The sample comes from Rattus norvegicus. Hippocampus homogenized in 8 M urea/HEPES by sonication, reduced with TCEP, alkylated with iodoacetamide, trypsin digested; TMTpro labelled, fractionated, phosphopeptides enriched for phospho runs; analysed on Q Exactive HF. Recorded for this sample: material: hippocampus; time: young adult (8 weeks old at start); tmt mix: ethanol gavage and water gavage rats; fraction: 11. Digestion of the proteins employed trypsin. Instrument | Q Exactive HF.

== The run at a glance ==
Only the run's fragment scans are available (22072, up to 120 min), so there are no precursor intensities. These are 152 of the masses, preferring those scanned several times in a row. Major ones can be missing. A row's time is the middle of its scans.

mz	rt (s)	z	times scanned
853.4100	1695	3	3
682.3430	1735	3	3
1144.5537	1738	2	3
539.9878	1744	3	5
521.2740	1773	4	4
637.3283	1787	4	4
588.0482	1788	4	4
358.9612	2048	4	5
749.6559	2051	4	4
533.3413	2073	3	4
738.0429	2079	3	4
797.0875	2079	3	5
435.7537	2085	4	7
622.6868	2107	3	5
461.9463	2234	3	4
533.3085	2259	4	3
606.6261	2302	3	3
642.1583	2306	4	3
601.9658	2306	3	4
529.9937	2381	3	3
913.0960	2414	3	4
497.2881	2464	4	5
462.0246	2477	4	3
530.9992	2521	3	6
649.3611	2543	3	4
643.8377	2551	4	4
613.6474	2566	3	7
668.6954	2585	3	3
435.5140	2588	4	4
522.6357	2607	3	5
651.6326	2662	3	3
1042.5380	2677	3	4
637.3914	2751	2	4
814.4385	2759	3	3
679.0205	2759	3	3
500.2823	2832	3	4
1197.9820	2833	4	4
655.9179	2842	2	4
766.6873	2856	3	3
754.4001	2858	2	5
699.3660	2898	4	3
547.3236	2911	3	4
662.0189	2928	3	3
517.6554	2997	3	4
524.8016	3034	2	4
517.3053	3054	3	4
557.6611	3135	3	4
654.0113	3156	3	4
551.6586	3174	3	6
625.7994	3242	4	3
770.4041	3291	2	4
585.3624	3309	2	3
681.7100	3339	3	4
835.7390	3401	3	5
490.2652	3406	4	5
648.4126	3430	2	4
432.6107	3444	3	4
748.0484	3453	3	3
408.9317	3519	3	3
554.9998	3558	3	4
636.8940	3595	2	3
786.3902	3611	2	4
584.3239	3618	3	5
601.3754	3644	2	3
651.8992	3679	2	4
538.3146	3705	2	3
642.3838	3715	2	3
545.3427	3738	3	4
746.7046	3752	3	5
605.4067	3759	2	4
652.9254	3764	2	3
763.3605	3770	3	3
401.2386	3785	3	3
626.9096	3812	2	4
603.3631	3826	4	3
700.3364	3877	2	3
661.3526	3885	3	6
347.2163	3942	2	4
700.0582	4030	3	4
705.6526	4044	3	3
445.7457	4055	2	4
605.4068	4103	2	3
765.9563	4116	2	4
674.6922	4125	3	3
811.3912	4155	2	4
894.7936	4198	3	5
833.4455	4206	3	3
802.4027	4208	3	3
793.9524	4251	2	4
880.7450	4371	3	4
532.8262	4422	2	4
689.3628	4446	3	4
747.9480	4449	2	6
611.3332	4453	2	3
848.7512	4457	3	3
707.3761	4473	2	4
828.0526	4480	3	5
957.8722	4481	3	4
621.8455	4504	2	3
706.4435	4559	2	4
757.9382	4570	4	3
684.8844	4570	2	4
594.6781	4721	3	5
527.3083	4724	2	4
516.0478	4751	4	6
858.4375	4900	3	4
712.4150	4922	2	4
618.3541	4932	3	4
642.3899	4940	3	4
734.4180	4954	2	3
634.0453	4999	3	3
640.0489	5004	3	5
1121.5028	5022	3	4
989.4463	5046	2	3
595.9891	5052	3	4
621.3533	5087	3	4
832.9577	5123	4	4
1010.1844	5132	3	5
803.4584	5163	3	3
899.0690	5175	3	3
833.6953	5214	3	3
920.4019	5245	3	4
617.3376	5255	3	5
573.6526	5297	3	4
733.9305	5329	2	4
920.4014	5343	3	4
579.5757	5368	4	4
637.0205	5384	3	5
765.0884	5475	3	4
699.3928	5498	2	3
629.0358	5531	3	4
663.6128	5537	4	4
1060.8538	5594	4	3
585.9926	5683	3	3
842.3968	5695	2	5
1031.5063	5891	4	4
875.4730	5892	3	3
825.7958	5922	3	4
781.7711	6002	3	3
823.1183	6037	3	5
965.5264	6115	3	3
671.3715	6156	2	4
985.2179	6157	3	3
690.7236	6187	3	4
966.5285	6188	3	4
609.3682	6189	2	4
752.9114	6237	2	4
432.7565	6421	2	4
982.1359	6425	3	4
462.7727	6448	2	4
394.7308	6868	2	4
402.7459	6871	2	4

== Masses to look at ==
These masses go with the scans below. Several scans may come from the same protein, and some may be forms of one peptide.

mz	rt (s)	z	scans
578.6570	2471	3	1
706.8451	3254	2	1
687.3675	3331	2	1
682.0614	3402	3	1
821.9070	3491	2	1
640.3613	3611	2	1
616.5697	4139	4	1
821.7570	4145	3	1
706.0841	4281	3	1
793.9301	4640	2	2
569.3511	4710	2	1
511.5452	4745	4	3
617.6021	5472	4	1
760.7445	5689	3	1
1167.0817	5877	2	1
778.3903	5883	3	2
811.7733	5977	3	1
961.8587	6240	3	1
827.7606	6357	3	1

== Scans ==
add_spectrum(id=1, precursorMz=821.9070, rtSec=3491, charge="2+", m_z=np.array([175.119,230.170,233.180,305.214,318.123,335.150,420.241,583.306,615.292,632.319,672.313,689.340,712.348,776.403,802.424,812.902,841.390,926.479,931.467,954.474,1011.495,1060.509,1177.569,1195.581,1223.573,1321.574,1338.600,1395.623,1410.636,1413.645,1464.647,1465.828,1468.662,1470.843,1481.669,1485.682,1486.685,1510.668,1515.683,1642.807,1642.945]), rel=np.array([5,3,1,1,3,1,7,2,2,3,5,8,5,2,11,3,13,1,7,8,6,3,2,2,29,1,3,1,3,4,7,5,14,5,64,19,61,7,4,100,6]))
Fragment matches: 175.119 = y(1)+, 305.214 = tag ion, 318.123 = y(2)-NH3+, 335.150 = y(2)+, 420.241 = b(1)+, 583.306 = b(2)+, 615.292 = y(5)-NH3+, 632.319 = y(5)+, 672.313 = y(6)-NH3+, 689.340 = y(6)+, 712.348 = b(3)+, 802.424 = y(7)+, 812.902 = precursor-H2O++, 841.390 = b(4)+, 926.479 = a(5)+, 931.467 = y(8)+, 954.474 = b(5)+, 1011.495 = b(6)+, 1060.509 = y(9)+, 1177.569 = b(8)-H2O+, 1195.581 = b(8)+, 1223.573 = y(10)+, 1642.807 = precursor+
Putative peptide: [+304.2071]-DYEEIGPSIC[+57.0215]R, near certain
From: Actin-related protein 3 (Actr3, Q4V7C7)

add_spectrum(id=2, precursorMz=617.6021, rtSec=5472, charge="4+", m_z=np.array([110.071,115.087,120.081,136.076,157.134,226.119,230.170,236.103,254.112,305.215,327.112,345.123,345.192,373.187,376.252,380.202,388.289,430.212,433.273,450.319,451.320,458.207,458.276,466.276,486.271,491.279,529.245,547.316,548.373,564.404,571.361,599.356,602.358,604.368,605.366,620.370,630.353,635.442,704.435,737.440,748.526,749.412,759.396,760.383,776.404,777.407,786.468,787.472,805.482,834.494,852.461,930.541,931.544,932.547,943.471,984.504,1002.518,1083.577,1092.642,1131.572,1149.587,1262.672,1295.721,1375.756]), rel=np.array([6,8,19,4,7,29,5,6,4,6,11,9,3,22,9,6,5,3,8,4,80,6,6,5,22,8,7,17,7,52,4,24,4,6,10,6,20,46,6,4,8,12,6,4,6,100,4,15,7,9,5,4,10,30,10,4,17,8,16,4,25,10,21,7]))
Fragment matches: 120.081 = imm(F), 226.119 = internal-PQ, 305.215 = tag ion, 327.112 = internal-PSC[+57.0215]-H2O, 345.123 = internal-PSC[+57.0215], 373.187 = internal-PQF, 376.252 = b(1)+, 433.273 = b(2)+, 451.320 = y(1)+, 458.207 = internal-IPSC[+57.0215], 486.271 = internal-PQFI, 529.245 = internal-PSC[+57.0215]IA, 547.316 = b(3)+, 564.404 = y(2)+, 599.356 = internal-PQFII, 630.353 = b(4)-H2O+, 635.442 = y(3)+, 748.526 = y(4)+, 749.412 = a(5)+, 759.396 = b(5)-H2O+, 760.383 = b(5)-NH3+, 777.407 = b(5)+, 984.504 = b(7)-H2O+, 1002.518 = b(7)+, 1092.642 = y(7)+, 1131.572 = b(8)-H2O+, 1149.587 = b(8)+, 1262.672 = b(9)+, 1375.756 = b(10)+
Putative peptide: [+304.2071]-AGNTEPQFIIPSC[+57.0215]IAIK[+304.2071], near certain
From: Actin-related protein 3 (Actr3, Q4V7C7)

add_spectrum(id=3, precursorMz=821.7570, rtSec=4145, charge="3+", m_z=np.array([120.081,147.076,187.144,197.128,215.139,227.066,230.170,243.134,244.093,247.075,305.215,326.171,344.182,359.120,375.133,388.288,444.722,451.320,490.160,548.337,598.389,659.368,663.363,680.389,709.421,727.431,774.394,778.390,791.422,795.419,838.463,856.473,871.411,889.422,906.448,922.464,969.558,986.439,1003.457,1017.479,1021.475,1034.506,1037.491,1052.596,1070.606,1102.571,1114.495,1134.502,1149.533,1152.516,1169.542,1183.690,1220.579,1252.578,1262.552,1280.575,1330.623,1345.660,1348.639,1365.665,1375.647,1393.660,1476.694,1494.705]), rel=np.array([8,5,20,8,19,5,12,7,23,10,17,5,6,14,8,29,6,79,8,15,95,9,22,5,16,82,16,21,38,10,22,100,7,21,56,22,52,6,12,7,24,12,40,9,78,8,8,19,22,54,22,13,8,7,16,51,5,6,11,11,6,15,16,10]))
Fragment matches: 120.081 = imm(F), 187.144 = internal-IT-CO, 197.128 = internal-IT-H2O, 215.139 = internal-IT, 243.134 = internal-LE, 244.093 = internal-DQ, 247.075 = b(2)+, 305.215 = tag ion, 326.171 = internal-TLE-H2O, 344.182 = internal-TLE, 359.120 = internal-DQD, 375.133 = b(3)+, 451.320 = y(1)+, 490.160 = b(4)+, 548.337 = internal-DK[+304.2071], 598.389 = y(2)+, 663.363 = internal-DK[+304.2071]D, 709.421 = y(3)-H2O+, 727.431 = y(3)+, 778.390 = internal-DK[+304.2071]DD, 791.422 = internal-DQDK[+304.2071], 838.463 = y(4)-H2O+, 856.473 = y(4)+, 922.464 = b(5)+, 969.558 = y(5)+, 1037.491 = b(6)+, 1052.596 = y(6)-H2O+, 1070.606 = y(6)+, 1134.502 = b(7)-H2O+, 1152.516 = b(7)+, 1183.690 = y(7)+, 1252.578 = a(8)+, 1280.575 = b(8)+, 1365.665 = a(9)+, 1375.647 = b(9)-H2O+, 1393.660 = b(9)+, 1476.694 = b(10)-H2O+, 1494.705 = b(10)+
Putative peptide: MDQDK[+304.2071]DDQITLEEFK[+304.2071], near certain
From: Hippocalcin-like protein 4 (Hpcal4, P35332)

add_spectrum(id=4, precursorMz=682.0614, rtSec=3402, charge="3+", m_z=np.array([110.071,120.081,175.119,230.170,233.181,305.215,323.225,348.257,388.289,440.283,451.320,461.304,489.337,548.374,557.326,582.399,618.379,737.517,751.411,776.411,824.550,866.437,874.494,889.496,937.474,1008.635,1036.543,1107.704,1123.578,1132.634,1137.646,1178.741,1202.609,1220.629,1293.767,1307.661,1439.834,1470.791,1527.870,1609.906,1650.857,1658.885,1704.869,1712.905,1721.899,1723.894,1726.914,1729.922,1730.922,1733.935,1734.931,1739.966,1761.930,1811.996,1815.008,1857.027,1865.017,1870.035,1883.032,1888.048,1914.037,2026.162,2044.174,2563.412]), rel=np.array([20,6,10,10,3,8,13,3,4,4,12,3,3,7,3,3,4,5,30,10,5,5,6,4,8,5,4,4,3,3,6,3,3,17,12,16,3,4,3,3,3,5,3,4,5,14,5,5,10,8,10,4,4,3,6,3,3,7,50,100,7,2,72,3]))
Fragment matches: 120.081 = imm(F), 175.119 = y(1)+, 305.215 = tag ion, 461.304 = b(3)++, 737.517 = b(1)+, 751.411 = y(6)+, 824.550 = b(2)+, 866.437 = y(7)+, 937.474 = y(8)+, 1008.635 = b(4)+, 1036.543 = y(9)+, 1107.704 = b(5)+, 1123.578 = y(10)+, 1178.741 = b(6)+, 1202.609 = y(11)-H2O+, 1220.629 = y(11)+, 1293.767 = b(7)+, 1307.661 = y(12)+, 1527.870 = b(9)+, 2044.174 = precursor+
Putative peptide: [+304.2071]-K[+304.2071]SPSVADFSTQIR, near certain
From: Cullin-associated NEDD8-dissociated protein 2 (Cand2, Q9R0L4)

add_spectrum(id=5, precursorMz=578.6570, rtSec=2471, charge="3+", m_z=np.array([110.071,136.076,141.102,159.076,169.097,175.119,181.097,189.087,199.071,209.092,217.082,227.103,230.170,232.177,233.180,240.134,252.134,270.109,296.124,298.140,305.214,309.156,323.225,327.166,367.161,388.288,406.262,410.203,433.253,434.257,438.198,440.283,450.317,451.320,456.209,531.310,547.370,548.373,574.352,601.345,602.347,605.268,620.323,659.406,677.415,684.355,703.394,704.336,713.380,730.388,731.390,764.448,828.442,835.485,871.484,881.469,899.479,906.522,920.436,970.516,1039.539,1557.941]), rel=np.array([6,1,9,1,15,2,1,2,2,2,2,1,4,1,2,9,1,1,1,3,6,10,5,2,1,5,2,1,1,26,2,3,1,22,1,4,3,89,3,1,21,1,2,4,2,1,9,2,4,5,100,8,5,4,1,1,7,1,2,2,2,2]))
Fragment matches: 141.102 = internal-PA-CO, 159.076 = internal-AS, 169.097 = internal-PA, 189.087 = internal-SE-CO, 199.071 = internal-SE-H2O, 209.092 = internal-EP-H2O, 217.082 = internal-SE, 227.103 = internal-EP, 240.134 = internal-PAA, 298.140 = internal-PAE, 305.214 = tag ion, 327.166 = internal-PAAS, 406.262 = a(1)+, 434.257 = b(1)+, 451.320 = y(1)+, 456.209 = internal-PAASE, 531.310 = b(2)+, 548.373 = y(2)+, 574.352 = a(3)+, 602.347 = b(3)+, 659.406 = y(3)-H2O+, 677.415 = y(3)+, 703.394 = a(4)+, 713.380 = b(4)-H2O+, 731.390 = b(4)+, 764.448 = y(4)+, 828.442 = b(5)+, 835.485 = y(5)+, 871.484 = a(6)+, 881.469 = b(6)-H2O+, 899.479 = b(6)+, 906.522 = y(6)+, 970.516 = b(7)+, 1039.539 = b(8)-H2O+
Putative peptide: [+304.2071]-EPAEPAASEPK[+304.2071], near certain
From: PDZ and LIM domain protein 4 (Pdlim4, P36202)

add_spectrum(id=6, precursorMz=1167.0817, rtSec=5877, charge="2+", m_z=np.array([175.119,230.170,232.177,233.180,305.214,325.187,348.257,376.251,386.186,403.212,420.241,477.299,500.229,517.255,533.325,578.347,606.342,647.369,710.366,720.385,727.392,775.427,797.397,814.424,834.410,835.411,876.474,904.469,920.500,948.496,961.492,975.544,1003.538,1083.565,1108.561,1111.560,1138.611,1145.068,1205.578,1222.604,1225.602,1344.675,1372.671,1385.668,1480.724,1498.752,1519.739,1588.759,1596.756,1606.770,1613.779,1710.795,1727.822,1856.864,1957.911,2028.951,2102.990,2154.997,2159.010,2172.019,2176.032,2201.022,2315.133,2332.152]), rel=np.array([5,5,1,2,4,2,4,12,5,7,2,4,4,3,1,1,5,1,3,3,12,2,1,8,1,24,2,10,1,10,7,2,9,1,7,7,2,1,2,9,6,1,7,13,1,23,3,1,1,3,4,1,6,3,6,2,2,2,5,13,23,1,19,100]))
Fragment matches: 175.119 = y(1)+, 305.214 = tag ion, 325.187 = internal-PLN, 348.257 = a(1)+, 376.251 = b(1)+, 386.186 = y(3)-NH3+, 403.212 = y(3)+, 477.299 = b(2)+, 500.229 = y(4)-NH3+, 517.255 = y(4)+, 578.347 = a(3)+, 606.342 = b(3)+, 710.366 = y(6)-NH3+, 720.385 = b(4)+, 727.392 = y(6)+, 797.397 = y(7)-NH3+, 814.424 = y(7)+, 835.411 = b(5)+, 920.500 = a(6)+, 948.496 = b(6)+, 961.492 = y(8)+, 1083.565 = a(7)+, 1108.561 = y(9)+, 1111.560 = b(7)+, 1205.578 = y(10)-NH3+, 1222.604 = y(10)+, 1225.602 = b(8)+, 1344.675 = a(9)+, 1372.671 = b(9)+, 1385.668 = y(11)+, 1498.752 = y(12)+, 1519.739 = b(10)+, 1588.759 = b(11)-H2O+, 1596.756 = y(13)-NH3+, 1606.770 = b(11)+, 1613.779 = y(13)+, 1710.795 = y(14)-NH3+, 1727.822 = y(14)+, 1856.864 = y(15)+, 1957.911 = y(16)+
Putative peptide: [+304.2071]-ATENDIYNFFSPLNPMR, near certain
From: Heterogeneous nuclear ribonucleoprotein H2 (Hnrnph2, Q6AY09)

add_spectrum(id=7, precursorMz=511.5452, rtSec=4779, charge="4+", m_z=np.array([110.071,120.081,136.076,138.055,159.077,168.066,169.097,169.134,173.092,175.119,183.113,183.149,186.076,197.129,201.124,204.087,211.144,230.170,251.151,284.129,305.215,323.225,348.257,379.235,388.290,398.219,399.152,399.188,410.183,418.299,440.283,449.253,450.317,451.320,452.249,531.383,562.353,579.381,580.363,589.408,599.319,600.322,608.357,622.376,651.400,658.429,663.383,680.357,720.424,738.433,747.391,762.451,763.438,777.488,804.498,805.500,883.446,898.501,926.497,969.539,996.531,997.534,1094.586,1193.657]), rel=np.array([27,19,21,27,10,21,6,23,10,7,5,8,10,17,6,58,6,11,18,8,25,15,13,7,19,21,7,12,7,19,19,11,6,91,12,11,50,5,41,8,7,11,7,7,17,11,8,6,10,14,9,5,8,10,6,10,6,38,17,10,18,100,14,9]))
Fragment matches: no ion series assigned
Putative peptide: none found

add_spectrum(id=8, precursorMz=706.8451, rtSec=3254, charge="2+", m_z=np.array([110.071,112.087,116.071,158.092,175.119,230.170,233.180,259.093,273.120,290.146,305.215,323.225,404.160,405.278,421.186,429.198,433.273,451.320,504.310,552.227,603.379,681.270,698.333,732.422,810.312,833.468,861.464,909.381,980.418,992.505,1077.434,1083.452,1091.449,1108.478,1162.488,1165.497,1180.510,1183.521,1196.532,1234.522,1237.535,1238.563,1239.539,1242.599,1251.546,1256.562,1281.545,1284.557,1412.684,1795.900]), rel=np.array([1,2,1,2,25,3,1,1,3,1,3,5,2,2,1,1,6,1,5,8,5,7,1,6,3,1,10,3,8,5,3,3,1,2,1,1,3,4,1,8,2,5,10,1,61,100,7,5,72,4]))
Fragment matches: 112.087 = imm(R-NH3), 158.092 = y(1)-NH3+, 175.119 = y(1)+, 273.120 = y(2)-NH3+, 290.146 = y(2)+, 305.215 = tag ion, 404.160 = y(3)-NH3+, 405.278 = a(1)+, 421.186 = y(3)+, 429.198 = internal-AVEE, 433.273 = b(1)+, 504.310 = b(2)+, 552.227 = y(4)+, 603.379 = b(3)+, 681.270 = y(5)+, 698.333 = precursor-NH3++, 732.422 = b(4)+, 810.312 = y(6)+, 833.468 = a(5)+, 861.464 = b(5)+, 909.381 = y(7)+, 980.418 = y(8)+, 992.505 = b(6)+, 1238.563 = b(8)+, 1412.684 = precursor+
Putative peptide: [+304.2071]-QAVEEMMDR, near certain
From: Shootin-1 (Shtn1, A0MZ67)

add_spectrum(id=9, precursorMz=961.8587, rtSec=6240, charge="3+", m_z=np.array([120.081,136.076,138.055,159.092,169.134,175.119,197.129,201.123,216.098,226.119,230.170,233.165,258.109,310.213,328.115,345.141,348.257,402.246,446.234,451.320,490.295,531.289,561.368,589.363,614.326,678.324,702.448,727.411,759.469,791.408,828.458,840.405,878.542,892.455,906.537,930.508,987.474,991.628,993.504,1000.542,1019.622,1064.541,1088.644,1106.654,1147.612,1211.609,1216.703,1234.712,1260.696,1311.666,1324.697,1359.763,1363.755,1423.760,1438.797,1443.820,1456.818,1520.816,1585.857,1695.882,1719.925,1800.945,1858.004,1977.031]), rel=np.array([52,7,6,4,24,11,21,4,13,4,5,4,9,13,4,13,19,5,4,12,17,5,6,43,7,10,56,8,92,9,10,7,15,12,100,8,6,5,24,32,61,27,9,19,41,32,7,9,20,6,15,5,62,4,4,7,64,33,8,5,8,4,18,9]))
Fragment matches: 120.081 = imm(F), 169.134 = internal-PV-CO, 175.119 = y(1)+, 197.129 = internal-PV, 201.123 = internal-IS, 216.098 = internal-SQ, 258.109 = internal-QE, 310.213 = internal-PVL, 345.141 = internal-SQE, 402.246 = y(3)+, 490.295 = b(2)+, 531.289 = y(4)+, 561.368 = a(3)+, 589.363 = b(3)+, 614.326 = y(5)-CH4SO+, 678.324 = y(5)+, 702.448 = b(4)+, 727.411 = y(6)-CH4SO+, 759.469 = b(5)+, 791.408 = y(6)+, 828.458 = y(7)-CH4SO+, 878.542 = a(6)+, 892.455 = y(7)+, 906.537 = b(6)+, 991.628 = a(7)+, 993.504 = y(8)+, 1000.542 = y(9)-CH4SO+, 1019.622 = b(7)+, 1064.541 = y(9)+, 1088.644 = b(8)-H2O+, 1106.654 = b(8)+, 1147.612 = y(10)-CH4SO+, 1211.609 = y(10)+, 1216.703 = b(9)-H2O+, 1234.712 = b(9)+, 1260.696 = y(11)-CH4SO+, 1324.697 = y(11)+, 1359.763 = y(12)-CH4SO+, 1363.755 = b(10)+, 1423.760 = y(12)+, 1456.818 = y(13)-CH4SO+, 1520.816 = y(13)+, 1585.857 = y(14)-CH4SO+, 1800.945 = y(16)-CH4SO+
Putative peptide: [+304.2071]-GQVIGFISQEPVLFATTIM[+15.9949]ENIR, near certain
From: Mitochondrial potassium channel ATP-binding subunit (Abcb8, Q5RKI8)

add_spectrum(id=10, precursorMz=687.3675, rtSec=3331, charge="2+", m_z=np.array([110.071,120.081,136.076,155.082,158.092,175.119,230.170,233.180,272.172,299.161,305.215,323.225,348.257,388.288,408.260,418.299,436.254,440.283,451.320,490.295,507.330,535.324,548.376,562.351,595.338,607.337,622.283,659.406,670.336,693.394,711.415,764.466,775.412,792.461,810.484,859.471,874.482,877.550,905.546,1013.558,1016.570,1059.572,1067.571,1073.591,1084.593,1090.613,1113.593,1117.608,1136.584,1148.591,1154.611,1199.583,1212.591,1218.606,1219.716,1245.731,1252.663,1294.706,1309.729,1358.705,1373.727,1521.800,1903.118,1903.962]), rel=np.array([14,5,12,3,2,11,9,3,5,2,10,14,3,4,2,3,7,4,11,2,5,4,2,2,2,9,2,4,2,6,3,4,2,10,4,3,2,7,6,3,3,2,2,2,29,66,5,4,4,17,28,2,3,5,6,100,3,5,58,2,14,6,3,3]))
Fragment matches: 158.092 = y(1)-NH3+, 175.119 = y(1)+, 305.215 = tag ion, 408.260 = a(1)+, 436.254 = b(1)+, 507.330 = a(2)+, 535.324 = b(2)+, 693.394 = b(4)+, 764.466 = a(5)+, 775.412 = y(7)-CH4SO+, 792.461 = b(5)+, 874.482 = y(8)-CH4SO+, 877.550 = a(6)+, 905.546 = b(6)+, 1373.727 = precursor+
Putative peptide: [+304.2071]-MVGTVIM[+15.9949]M[+15.9949]R, very likely
From: Hippocalcin-like protein 4 (Hpcal4, P35332)

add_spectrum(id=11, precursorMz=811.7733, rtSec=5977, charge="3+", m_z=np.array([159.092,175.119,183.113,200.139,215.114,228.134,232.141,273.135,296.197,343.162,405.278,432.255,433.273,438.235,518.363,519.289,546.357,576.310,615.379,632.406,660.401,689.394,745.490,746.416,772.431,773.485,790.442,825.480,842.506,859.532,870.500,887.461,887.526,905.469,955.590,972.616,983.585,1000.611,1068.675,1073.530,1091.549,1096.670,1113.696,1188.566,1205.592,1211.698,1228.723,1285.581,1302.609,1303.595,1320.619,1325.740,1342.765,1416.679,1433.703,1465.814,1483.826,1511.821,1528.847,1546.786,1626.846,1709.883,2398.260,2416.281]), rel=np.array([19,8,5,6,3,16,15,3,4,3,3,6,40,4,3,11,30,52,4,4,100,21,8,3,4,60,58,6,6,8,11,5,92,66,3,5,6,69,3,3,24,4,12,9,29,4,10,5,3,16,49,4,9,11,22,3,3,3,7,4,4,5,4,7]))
Fragment matches: 159.092 = imm(W), 175.119 = y(1)+, 200.139 = internal-LN-CO, 215.114 = y(2)-NH3+, 228.134 = internal-LN, 232.141 = y(2)+, 343.162 = internal-LDN, 405.278 = a(1)+, 432.255 = y(4)+, 433.273 = b(1)+, 518.363 = a(2)+, 519.289 = y(5)+, 546.357 = b(2)+, 576.310 = y(6)+, 632.406 = a(3)+, 660.401 = b(3)+, 689.394 = y(7)+, 745.490 = a(4)+, 772.431 = y(8)-H2O+, 773.485 = b(4)+, 790.442 = y(8)+, 859.532 = a(5)+, 870.500 = b(5)-NH3+, 887.461 = y(16)++, 887.526 = b(5)+, 905.469 = y(9)+, 972.616 = a(6)+, 983.585 = b(6)-NH3+, 1000.611 = b(6)+, 1073.530 = y(10)-H2O+, 1091.549 = y(10)+, 1096.670 = b(7)-NH3+, 1113.696 = b(7)+, 1188.566 = y(11)-NH3+, 1205.592 = y(11)+, 1211.698 = b(8)-NH3+, 1228.723 = b(8)+, 1302.609 = y(12)-H2O+, 1303.595 = y(12)-NH3+, 1320.619 = y(12)+, 1325.740 = b(9)-NH3+, 1342.765 = b(9)+, 1416.679 = y(13)-NH3+, 1433.703 = y(13)+, 1511.821 = b(10)-NH3+, 1528.847 = b(10)+, 1546.786 = y(14)+, 1626.846 = b(11)-NH3+
Putative peptide: [+304.2071]-QLNLNLLDNWDTLGSTVGR, near certain
From: Apolipoprotein A-I (Apoa1, P04639)

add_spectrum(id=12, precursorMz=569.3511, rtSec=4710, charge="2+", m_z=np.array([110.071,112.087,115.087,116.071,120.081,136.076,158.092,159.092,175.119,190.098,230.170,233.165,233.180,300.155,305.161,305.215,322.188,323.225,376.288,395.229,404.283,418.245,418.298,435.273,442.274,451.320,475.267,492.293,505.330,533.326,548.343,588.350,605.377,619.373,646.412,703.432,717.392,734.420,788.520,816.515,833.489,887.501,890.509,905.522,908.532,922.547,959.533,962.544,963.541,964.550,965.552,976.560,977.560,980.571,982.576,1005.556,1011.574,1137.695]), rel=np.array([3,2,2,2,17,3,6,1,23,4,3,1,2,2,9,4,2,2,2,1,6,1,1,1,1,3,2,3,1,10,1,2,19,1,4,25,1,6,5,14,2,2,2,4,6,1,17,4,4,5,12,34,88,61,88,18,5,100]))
Fragment matches: 112.087 = imm(R-NH3), 120.081 = imm(F), 158.092 = y(1)-NH3+, 175.119 = y(1)+, 300.155 = internal-ELG, 305.161 = y(2)-NH3+, 305.215 = tag ion, 322.188 = y(2)+, 376.288 = a(1)+, 404.283 = b(1)+, 418.245 = y(3)-NH3+, 435.273 = y(3)+, 475.267 = y(4)-NH3+, 492.293 = y(4)+, 505.330 = a(2)+, 533.326 = b(2)+, 588.350 = y(5)-NH3+, 605.377 = y(5)+, 646.412 = b(3)+, 703.432 = b(4)+, 717.392 = y(6)-NH3+, 734.420 = y(6)+, 788.520 = a(5)+, 816.515 = b(5)+, 1137.695 = precursor+
Putative peptide: [+304.2071]-VELGLFR, near certain
From: GDP-D-glucose phosphorylase 1 (Gdpgp1, A0A8I5Y6P3)

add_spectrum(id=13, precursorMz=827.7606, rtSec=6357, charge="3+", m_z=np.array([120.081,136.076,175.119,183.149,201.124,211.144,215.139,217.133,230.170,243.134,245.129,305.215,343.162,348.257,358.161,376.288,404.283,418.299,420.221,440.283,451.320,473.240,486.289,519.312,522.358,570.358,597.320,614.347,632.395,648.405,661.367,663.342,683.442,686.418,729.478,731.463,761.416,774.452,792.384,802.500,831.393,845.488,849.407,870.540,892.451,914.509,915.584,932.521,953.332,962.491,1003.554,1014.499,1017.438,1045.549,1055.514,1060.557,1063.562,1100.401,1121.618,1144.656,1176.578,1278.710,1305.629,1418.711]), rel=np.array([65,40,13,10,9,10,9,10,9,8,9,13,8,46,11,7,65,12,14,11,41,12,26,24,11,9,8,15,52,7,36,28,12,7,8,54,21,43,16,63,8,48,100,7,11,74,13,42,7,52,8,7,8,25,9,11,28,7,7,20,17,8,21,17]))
Fragment matches: 175.119 = y(1)+, 215.139 = internal-IE-CO, 243.134 = internal-IE, 305.215 = tag ion, 358.161 = internal-IED, 376.288 = a(1)+, 404.283 = b(1)+, 420.221 = y(4)+, 473.240 = y(10)-NH3++, 661.367 = b(3)+, 663.342 = y(7)+, 774.452 = b(4)+, 792.384 = y(8)+, 831.393 = y(9)-H2O+, 845.488 = b(5)+, 849.407 = y(9)+, 914.509 = b(6)-H2O+, 932.521 = b(6)+, 962.491 = y(10)+, 1045.549 = b(7)-H2O+, 1063.562 = b(7)+, 1176.578 = y(12)+, 1305.629 = y(13)+, 1418.711 = y(14)+
Putative peptide: [+304.2071]-VPC[+57.0215]LASMIEDVLGEGSVSASR, near certain
From: Eukaryotic translation initiation factor 4E nuclear import factor 1 (Eif4enif1, A0A8I6A9M0)

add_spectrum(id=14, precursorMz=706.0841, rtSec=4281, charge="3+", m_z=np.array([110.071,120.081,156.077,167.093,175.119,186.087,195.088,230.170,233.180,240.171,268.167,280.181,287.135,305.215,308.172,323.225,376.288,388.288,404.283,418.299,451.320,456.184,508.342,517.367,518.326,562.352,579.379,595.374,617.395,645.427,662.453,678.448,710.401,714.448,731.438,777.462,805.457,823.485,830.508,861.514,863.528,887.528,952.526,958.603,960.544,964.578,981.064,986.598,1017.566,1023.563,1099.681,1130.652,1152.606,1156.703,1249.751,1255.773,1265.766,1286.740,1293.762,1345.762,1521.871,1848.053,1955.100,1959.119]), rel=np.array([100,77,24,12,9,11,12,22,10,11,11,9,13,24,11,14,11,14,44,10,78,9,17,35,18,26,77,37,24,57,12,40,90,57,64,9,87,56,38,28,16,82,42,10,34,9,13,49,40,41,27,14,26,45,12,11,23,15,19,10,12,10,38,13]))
Fragment matches: 110.071 = imm(H), 167.093 = internal-GH-CO, 195.088 = internal-GH, 305.215 = tag ion, 308.172 = internal-LGH, 376.288 = a(1)+, 404.283 = b(1)+, 451.320 = y(1)+, 508.342 = y(2)+, 518.326 = b(2)+, 595.374 = y(3)+, 617.395 = b(3)+, 710.401 = y(4)+, 731.438 = b(4)+, 823.485 = y(5)+, 830.508 = b(5)+, 887.528 = b(6)+, 958.603 = a(7)+, 960.544 = y(6)+, 986.598 = b(7)+, 1017.566 = y(7)+, 1099.681 = b(8)+, 1130.652 = y(8)+, 1156.703 = b(9)+, 1265.766 = a(10)+, 1286.740 = y(10)+, 1293.762 = b(10)+, 1521.871 = b(12)+
Putative peptide: [+304.2071]-VNVNVGVLGHIDSGK[+304.2071], near certain
From: Selenocysteine-specific elongation factor (Eefsec, A0A8I6AN39)

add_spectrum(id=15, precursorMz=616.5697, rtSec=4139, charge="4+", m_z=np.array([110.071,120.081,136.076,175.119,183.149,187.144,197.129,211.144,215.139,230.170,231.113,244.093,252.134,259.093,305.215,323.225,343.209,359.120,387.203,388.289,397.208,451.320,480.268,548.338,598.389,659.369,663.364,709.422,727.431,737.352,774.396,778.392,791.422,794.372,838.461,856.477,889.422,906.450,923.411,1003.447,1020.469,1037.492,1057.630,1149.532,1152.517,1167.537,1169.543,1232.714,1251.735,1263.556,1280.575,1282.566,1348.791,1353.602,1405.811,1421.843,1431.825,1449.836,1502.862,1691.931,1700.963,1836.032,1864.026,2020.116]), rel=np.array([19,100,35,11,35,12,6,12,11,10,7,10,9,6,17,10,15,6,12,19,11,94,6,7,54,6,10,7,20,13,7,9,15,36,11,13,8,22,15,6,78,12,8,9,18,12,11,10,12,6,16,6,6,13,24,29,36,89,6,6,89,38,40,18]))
The same neutral mass as scan 3, in a different charge state and at about the same time. Shared peaks include scan 3's b(6)+, b(7)+, b(8)+, y(1)+, y(2)+, y(3)+ and y(4)+.
Fragment matches: 120.081 = imm(F), 305.215 = tag ion, 359.120 = internal-DQD, 451.320 = y(1)+, 598.389 = y(2)+, 663.364 = internal-DK[+304.2071]D, 709.422 = y(3)-H2O+, 727.431 = y(3)+, 778.392 = internal-DK[+304.2071]DD, 791.422 = internal-DQDK[+304.2071], 838.461 = y(4)-H2O+, 856.477 = y(4)+, 1020.469 = b(6)-NH3+, 1037.492 = b(6)+, 1152.517 = b(7)+, 1263.556 = b(8)-NH3+, 1280.575 = b(8)+
Putative peptide: MDQDK[+304.2071]DDQITLEEFK[+304.2071], near certain
From: Hippocalcin-like protein 4 (Hpcal4, P35332)

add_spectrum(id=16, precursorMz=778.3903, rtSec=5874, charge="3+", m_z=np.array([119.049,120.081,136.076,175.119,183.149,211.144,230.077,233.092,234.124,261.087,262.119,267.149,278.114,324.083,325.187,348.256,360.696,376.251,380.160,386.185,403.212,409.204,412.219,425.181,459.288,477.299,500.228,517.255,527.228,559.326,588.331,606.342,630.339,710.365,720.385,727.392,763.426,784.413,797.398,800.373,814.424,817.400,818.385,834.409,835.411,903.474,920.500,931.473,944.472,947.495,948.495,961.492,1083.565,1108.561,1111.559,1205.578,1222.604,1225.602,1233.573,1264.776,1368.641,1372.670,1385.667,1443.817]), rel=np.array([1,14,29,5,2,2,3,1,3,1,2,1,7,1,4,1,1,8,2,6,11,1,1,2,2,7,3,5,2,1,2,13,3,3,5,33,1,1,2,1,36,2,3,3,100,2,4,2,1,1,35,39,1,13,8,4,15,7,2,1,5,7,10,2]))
The same neutral mass as scan 6, in a different charge state and at about the same time. Shared peaks include scan 6's y(3)+, y(4)+, y(6)+, y(7)+, y(8)+, y(9)+, y(10)+ and y(11)+.
Fragment matches: 120.081 = imm(F), 136.076 = imm(Y), 175.119 = y(1)+, 183.149 = internal-PL-CO, 211.144 = internal-PL, 230.077 = internal-ND, 234.124 = internal-NF-CO, 262.119 = internal-NF, 278.114 = internal-YN, 325.187 = internal-PLN, 348.256 = a(1)+, 376.251 = b(1)+, 386.185 = y(3)-NH3+, 403.212 = y(3)+, 412.219 = internal-SPLN, 425.181 = internal-YNF, 459.288 = b(2)-H2O+, 477.299 = b(2)+, 500.228 = y(4)-NH3+, 517.255 = y(4)+, 588.331 = b(3)-H2O+, 606.342 = b(3)+, 630.339 = y(5)+, 710.365 = y(6)-NH3+, 720.385 = b(4)+, 727.392 = y(6)+, 797.398 = y(7)-NH3+, 814.424 = y(7)+, 817.400 = b(5)-H2O+, 818.385 = b(5)-NH3+, 835.411 = b(5)+, 920.500 = a(6)+, 931.473 = b(6)-NH3+, 944.472 = y(8)-NH3+, 948.495 = b(6)+, 961.492 = y(8)+, 1083.565 = a(7)+, 1108.561 = y(9)+, 1111.559 = b(7)+, 1205.578 = y(10)-NH3+, 1222.604 = y(10)+, 1225.602 = b(8)+, 1368.641 = y(11)-NH3+, 1372.670 = b(9)+, 1385.667 = y(11)+
Putative peptide: [+304.2071]-ATENDIYNFFSPLNPMR, near certain
From: Heterogeneous nuclear ribonucleoprotein H2 (Hnrnph2, Q6AY09)

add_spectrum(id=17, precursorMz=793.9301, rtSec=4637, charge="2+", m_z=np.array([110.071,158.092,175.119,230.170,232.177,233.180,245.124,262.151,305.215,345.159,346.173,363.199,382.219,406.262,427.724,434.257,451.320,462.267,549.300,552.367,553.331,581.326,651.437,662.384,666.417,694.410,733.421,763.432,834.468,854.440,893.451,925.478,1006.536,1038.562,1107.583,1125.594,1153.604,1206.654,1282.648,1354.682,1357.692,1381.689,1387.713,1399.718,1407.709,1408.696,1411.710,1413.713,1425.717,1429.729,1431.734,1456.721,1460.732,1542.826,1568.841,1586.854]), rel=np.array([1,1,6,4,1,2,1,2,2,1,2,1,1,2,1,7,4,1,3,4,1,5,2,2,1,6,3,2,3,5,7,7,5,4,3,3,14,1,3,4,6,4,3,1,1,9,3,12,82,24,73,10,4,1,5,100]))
Fragment matches: 158.092 = y(1)-NH3+, 175.119 = y(1)+, 245.124 = y(2)-NH3+, 262.151 = y(2)+, 305.215 = tag ion, 345.159 = internal-IC[+57.0215]A, 346.173 = y(3)-NH3+, 363.199 = y(3)+, 406.262 = a(1)+, 434.257 = b(1)+, 462.267 = y(4)+, 549.300 = y(5)+, 553.331 = a(2)+, 581.326 = b(2)+, 662.384 = y(6)+, 666.417 = a(3)+, 694.410 = b(3)+, 733.421 = y(7)+, 854.440 = b(4)+, 893.451 = y(8)+, 925.478 = b(5)+, 1006.536 = y(9)+, 1038.562 = b(6)+, 1107.583 = b(7)-H2O+, 1125.594 = b(7)+, 1153.604 = y(10)+, 1206.654 = b(8)-H2O+, 1586.854 = precursor+
Putative peptide: [+304.2071]-EFIC[+57.0215]ALSVTSR, near certain
From: Hippocalcin-like protein 4 (Hpcal4, P35332)

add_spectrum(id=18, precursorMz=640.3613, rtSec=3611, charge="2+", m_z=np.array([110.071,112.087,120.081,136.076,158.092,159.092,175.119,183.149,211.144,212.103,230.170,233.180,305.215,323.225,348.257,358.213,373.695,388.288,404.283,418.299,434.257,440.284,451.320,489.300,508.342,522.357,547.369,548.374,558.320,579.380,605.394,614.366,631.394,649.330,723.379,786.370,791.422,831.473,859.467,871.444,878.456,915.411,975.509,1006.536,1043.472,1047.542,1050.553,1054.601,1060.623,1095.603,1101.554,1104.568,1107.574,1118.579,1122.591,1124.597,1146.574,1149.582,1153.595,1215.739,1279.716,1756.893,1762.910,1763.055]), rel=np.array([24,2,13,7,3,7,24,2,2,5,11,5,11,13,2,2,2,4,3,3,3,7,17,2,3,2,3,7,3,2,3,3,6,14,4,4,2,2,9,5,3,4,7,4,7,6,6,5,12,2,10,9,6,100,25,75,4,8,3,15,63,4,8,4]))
Fragment matches: 112.087 = imm(R-NH3), 120.081 = imm(F), 158.092 = y(1)-NH3+, 175.119 = y(1)+, 305.215 = tag ion, 489.300 = b(2)+, 614.366 = y(5)-NH3+, 631.394 = y(5)+, 649.330 = b(3)+, 791.422 = y(6)+, 831.473 = a(5)+, 859.467 = b(5)+, 878.456 = y(7)+, 1006.536 = b(6)+, 1279.716 = precursor+
Putative peptide: [+304.2071]-PSC[+57.0215]PLFVR, very likely
From: Transmembrane protein 33 (Tmem33, Q9Z142)

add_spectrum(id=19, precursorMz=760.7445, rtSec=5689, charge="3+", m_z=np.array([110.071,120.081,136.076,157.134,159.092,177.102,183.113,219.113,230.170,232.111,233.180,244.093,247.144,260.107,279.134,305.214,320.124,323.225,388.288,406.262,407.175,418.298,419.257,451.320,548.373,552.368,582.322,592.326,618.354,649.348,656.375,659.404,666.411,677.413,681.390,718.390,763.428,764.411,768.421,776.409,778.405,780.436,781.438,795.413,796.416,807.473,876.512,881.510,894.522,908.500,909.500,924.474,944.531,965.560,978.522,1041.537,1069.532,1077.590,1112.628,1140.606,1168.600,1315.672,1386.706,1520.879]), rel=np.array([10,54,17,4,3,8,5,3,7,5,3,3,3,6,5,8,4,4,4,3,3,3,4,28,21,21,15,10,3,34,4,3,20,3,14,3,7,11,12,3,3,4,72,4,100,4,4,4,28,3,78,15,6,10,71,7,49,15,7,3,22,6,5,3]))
Fragment matches: 120.081 = imm(F), 219.113 = internal-FA, 232.111 = internal-C[+57.0215]V-CO, 244.093 = internal-GEG, 247.144 = internal-VF, 260.107 = internal-C[+57.0215]V, 305.214 = tag ion, 406.262 = b(1)+, 407.175 = internal-C[+57.0215]VF, 451.320 = y(1)+, 552.368 = y(2)+, 592.326 = b(3)+, 649.348 = b(4)+, 666.411 = y(3)+, 763.428 = y(4)-H2O+, 764.411 = y(4)-NH3+, 768.421 = a(5)+, 778.405 = b(5)-H2O+, 781.438 = y(4)+, 796.416 = b(5)+, 876.512 = y(5)-H2O+, 881.510 = a(6)+, 894.522 = y(5)+, 909.500 = b(6)+, 965.560 = y(6)+, 1041.537 = a(7)+, 1069.532 = b(7)+, 1112.628 = y(7)+, 1140.606 = a(8)+, 1168.600 = b(8)+, 1315.672 = b(9)+, 1386.706 = b(10)+
Putative peptide: [+304.2071]-TGEGFLC[+57.0215]VFAIN[+0.9840]NTK[+304.2071], near certain
From: GTPase KRas (Kras, P08644) (or a close relative)

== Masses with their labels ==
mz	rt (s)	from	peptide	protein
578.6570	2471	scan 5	[+304.2071]-EPAEPAASEPK[+304.2071]	Pdlim4
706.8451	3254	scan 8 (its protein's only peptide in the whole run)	[+304.2071]-QAVEEMMDR	Shtn1 (rests on one peptide)
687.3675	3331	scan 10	[+304.2071]-MVGTVIM[+15.9949]M[+15.9949]R	Hpcal4
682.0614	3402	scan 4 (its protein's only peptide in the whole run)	[+304.2071]-K[+304.2071]SPSVADFSTQIR	Cand2 (rests on one peptide)
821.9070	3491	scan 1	[+304.2071]-DYEEIGPSIC[+57.0215]R	Actr3
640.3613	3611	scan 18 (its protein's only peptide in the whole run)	[+304.2071]-PSC[+57.0215]PLFVR	Tmem33 (rests on one peptide)
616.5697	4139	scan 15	MDQDK[+304.2071]DDQITLEEFK[+304.2071]	Hpcal4
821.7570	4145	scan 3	MDQDK[+304.2071]DDQITLEEFK[+304.2071]	Hpcal4
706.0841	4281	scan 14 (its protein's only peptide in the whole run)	[+304.2071]-VNVNVGVLGHIDSGK[+304.2071]	Eefsec (rests on one peptide)
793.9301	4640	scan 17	[+304.2071]-EFIC[+57.0215]ALSVTSR	Hpcal4
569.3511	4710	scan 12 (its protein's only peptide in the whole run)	[+304.2071]-VELGLFR	Gdpgp1 (rests on one peptide)
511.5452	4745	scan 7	not assigned	-
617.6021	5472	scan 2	[+304.2071]-AGNTEPQFIIPSC[+57.0215]IAIK[+304.2071]	Actr3
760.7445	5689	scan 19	[+304.2071]-TGEGFLC[+57.0215]VFAIN[+0.9840]NTK[+304.2071]	Kras (or a close relative)
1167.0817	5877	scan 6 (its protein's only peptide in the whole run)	[+304.2071]-ATENDIYNFFSPLNPMR	Hnrnph2 (rests on one peptide)
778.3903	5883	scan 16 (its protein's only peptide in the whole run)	[+304.2071]-ATENDIYNFFSPLNPMR	Hnrnph2 (rests on one peptide)
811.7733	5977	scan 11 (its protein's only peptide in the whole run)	[+304.2071]-QLNLNLLDNWDTLGSTVGR	Apoa1 (rests on one peptide)
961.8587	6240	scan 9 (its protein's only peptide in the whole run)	[+304.2071]-GQVIGFISQEPVLFATTIM[+15.9949]ENIR	Abcb8 (rests on one peptide)
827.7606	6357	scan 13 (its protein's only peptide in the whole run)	[+304.2071]-VPC[+57.0215]LASMIEDVLGEGSVSASR	Eif4enif1 (rests on one peptide)

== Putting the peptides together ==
- Scans 1 and 2: 2 peptides of Actin-related protein 3 (Actr3, Q4V7C7). These scans cover residues 22-38 and 399-409 of its 418 residues.
- Scans 3, 10, 15 and 17: 3 peptides of Hippocalcin-like protein 4 (Hpcal4, P35332). These scans cover residues 84-94, 131-139 and 158-172 of its 191 residues.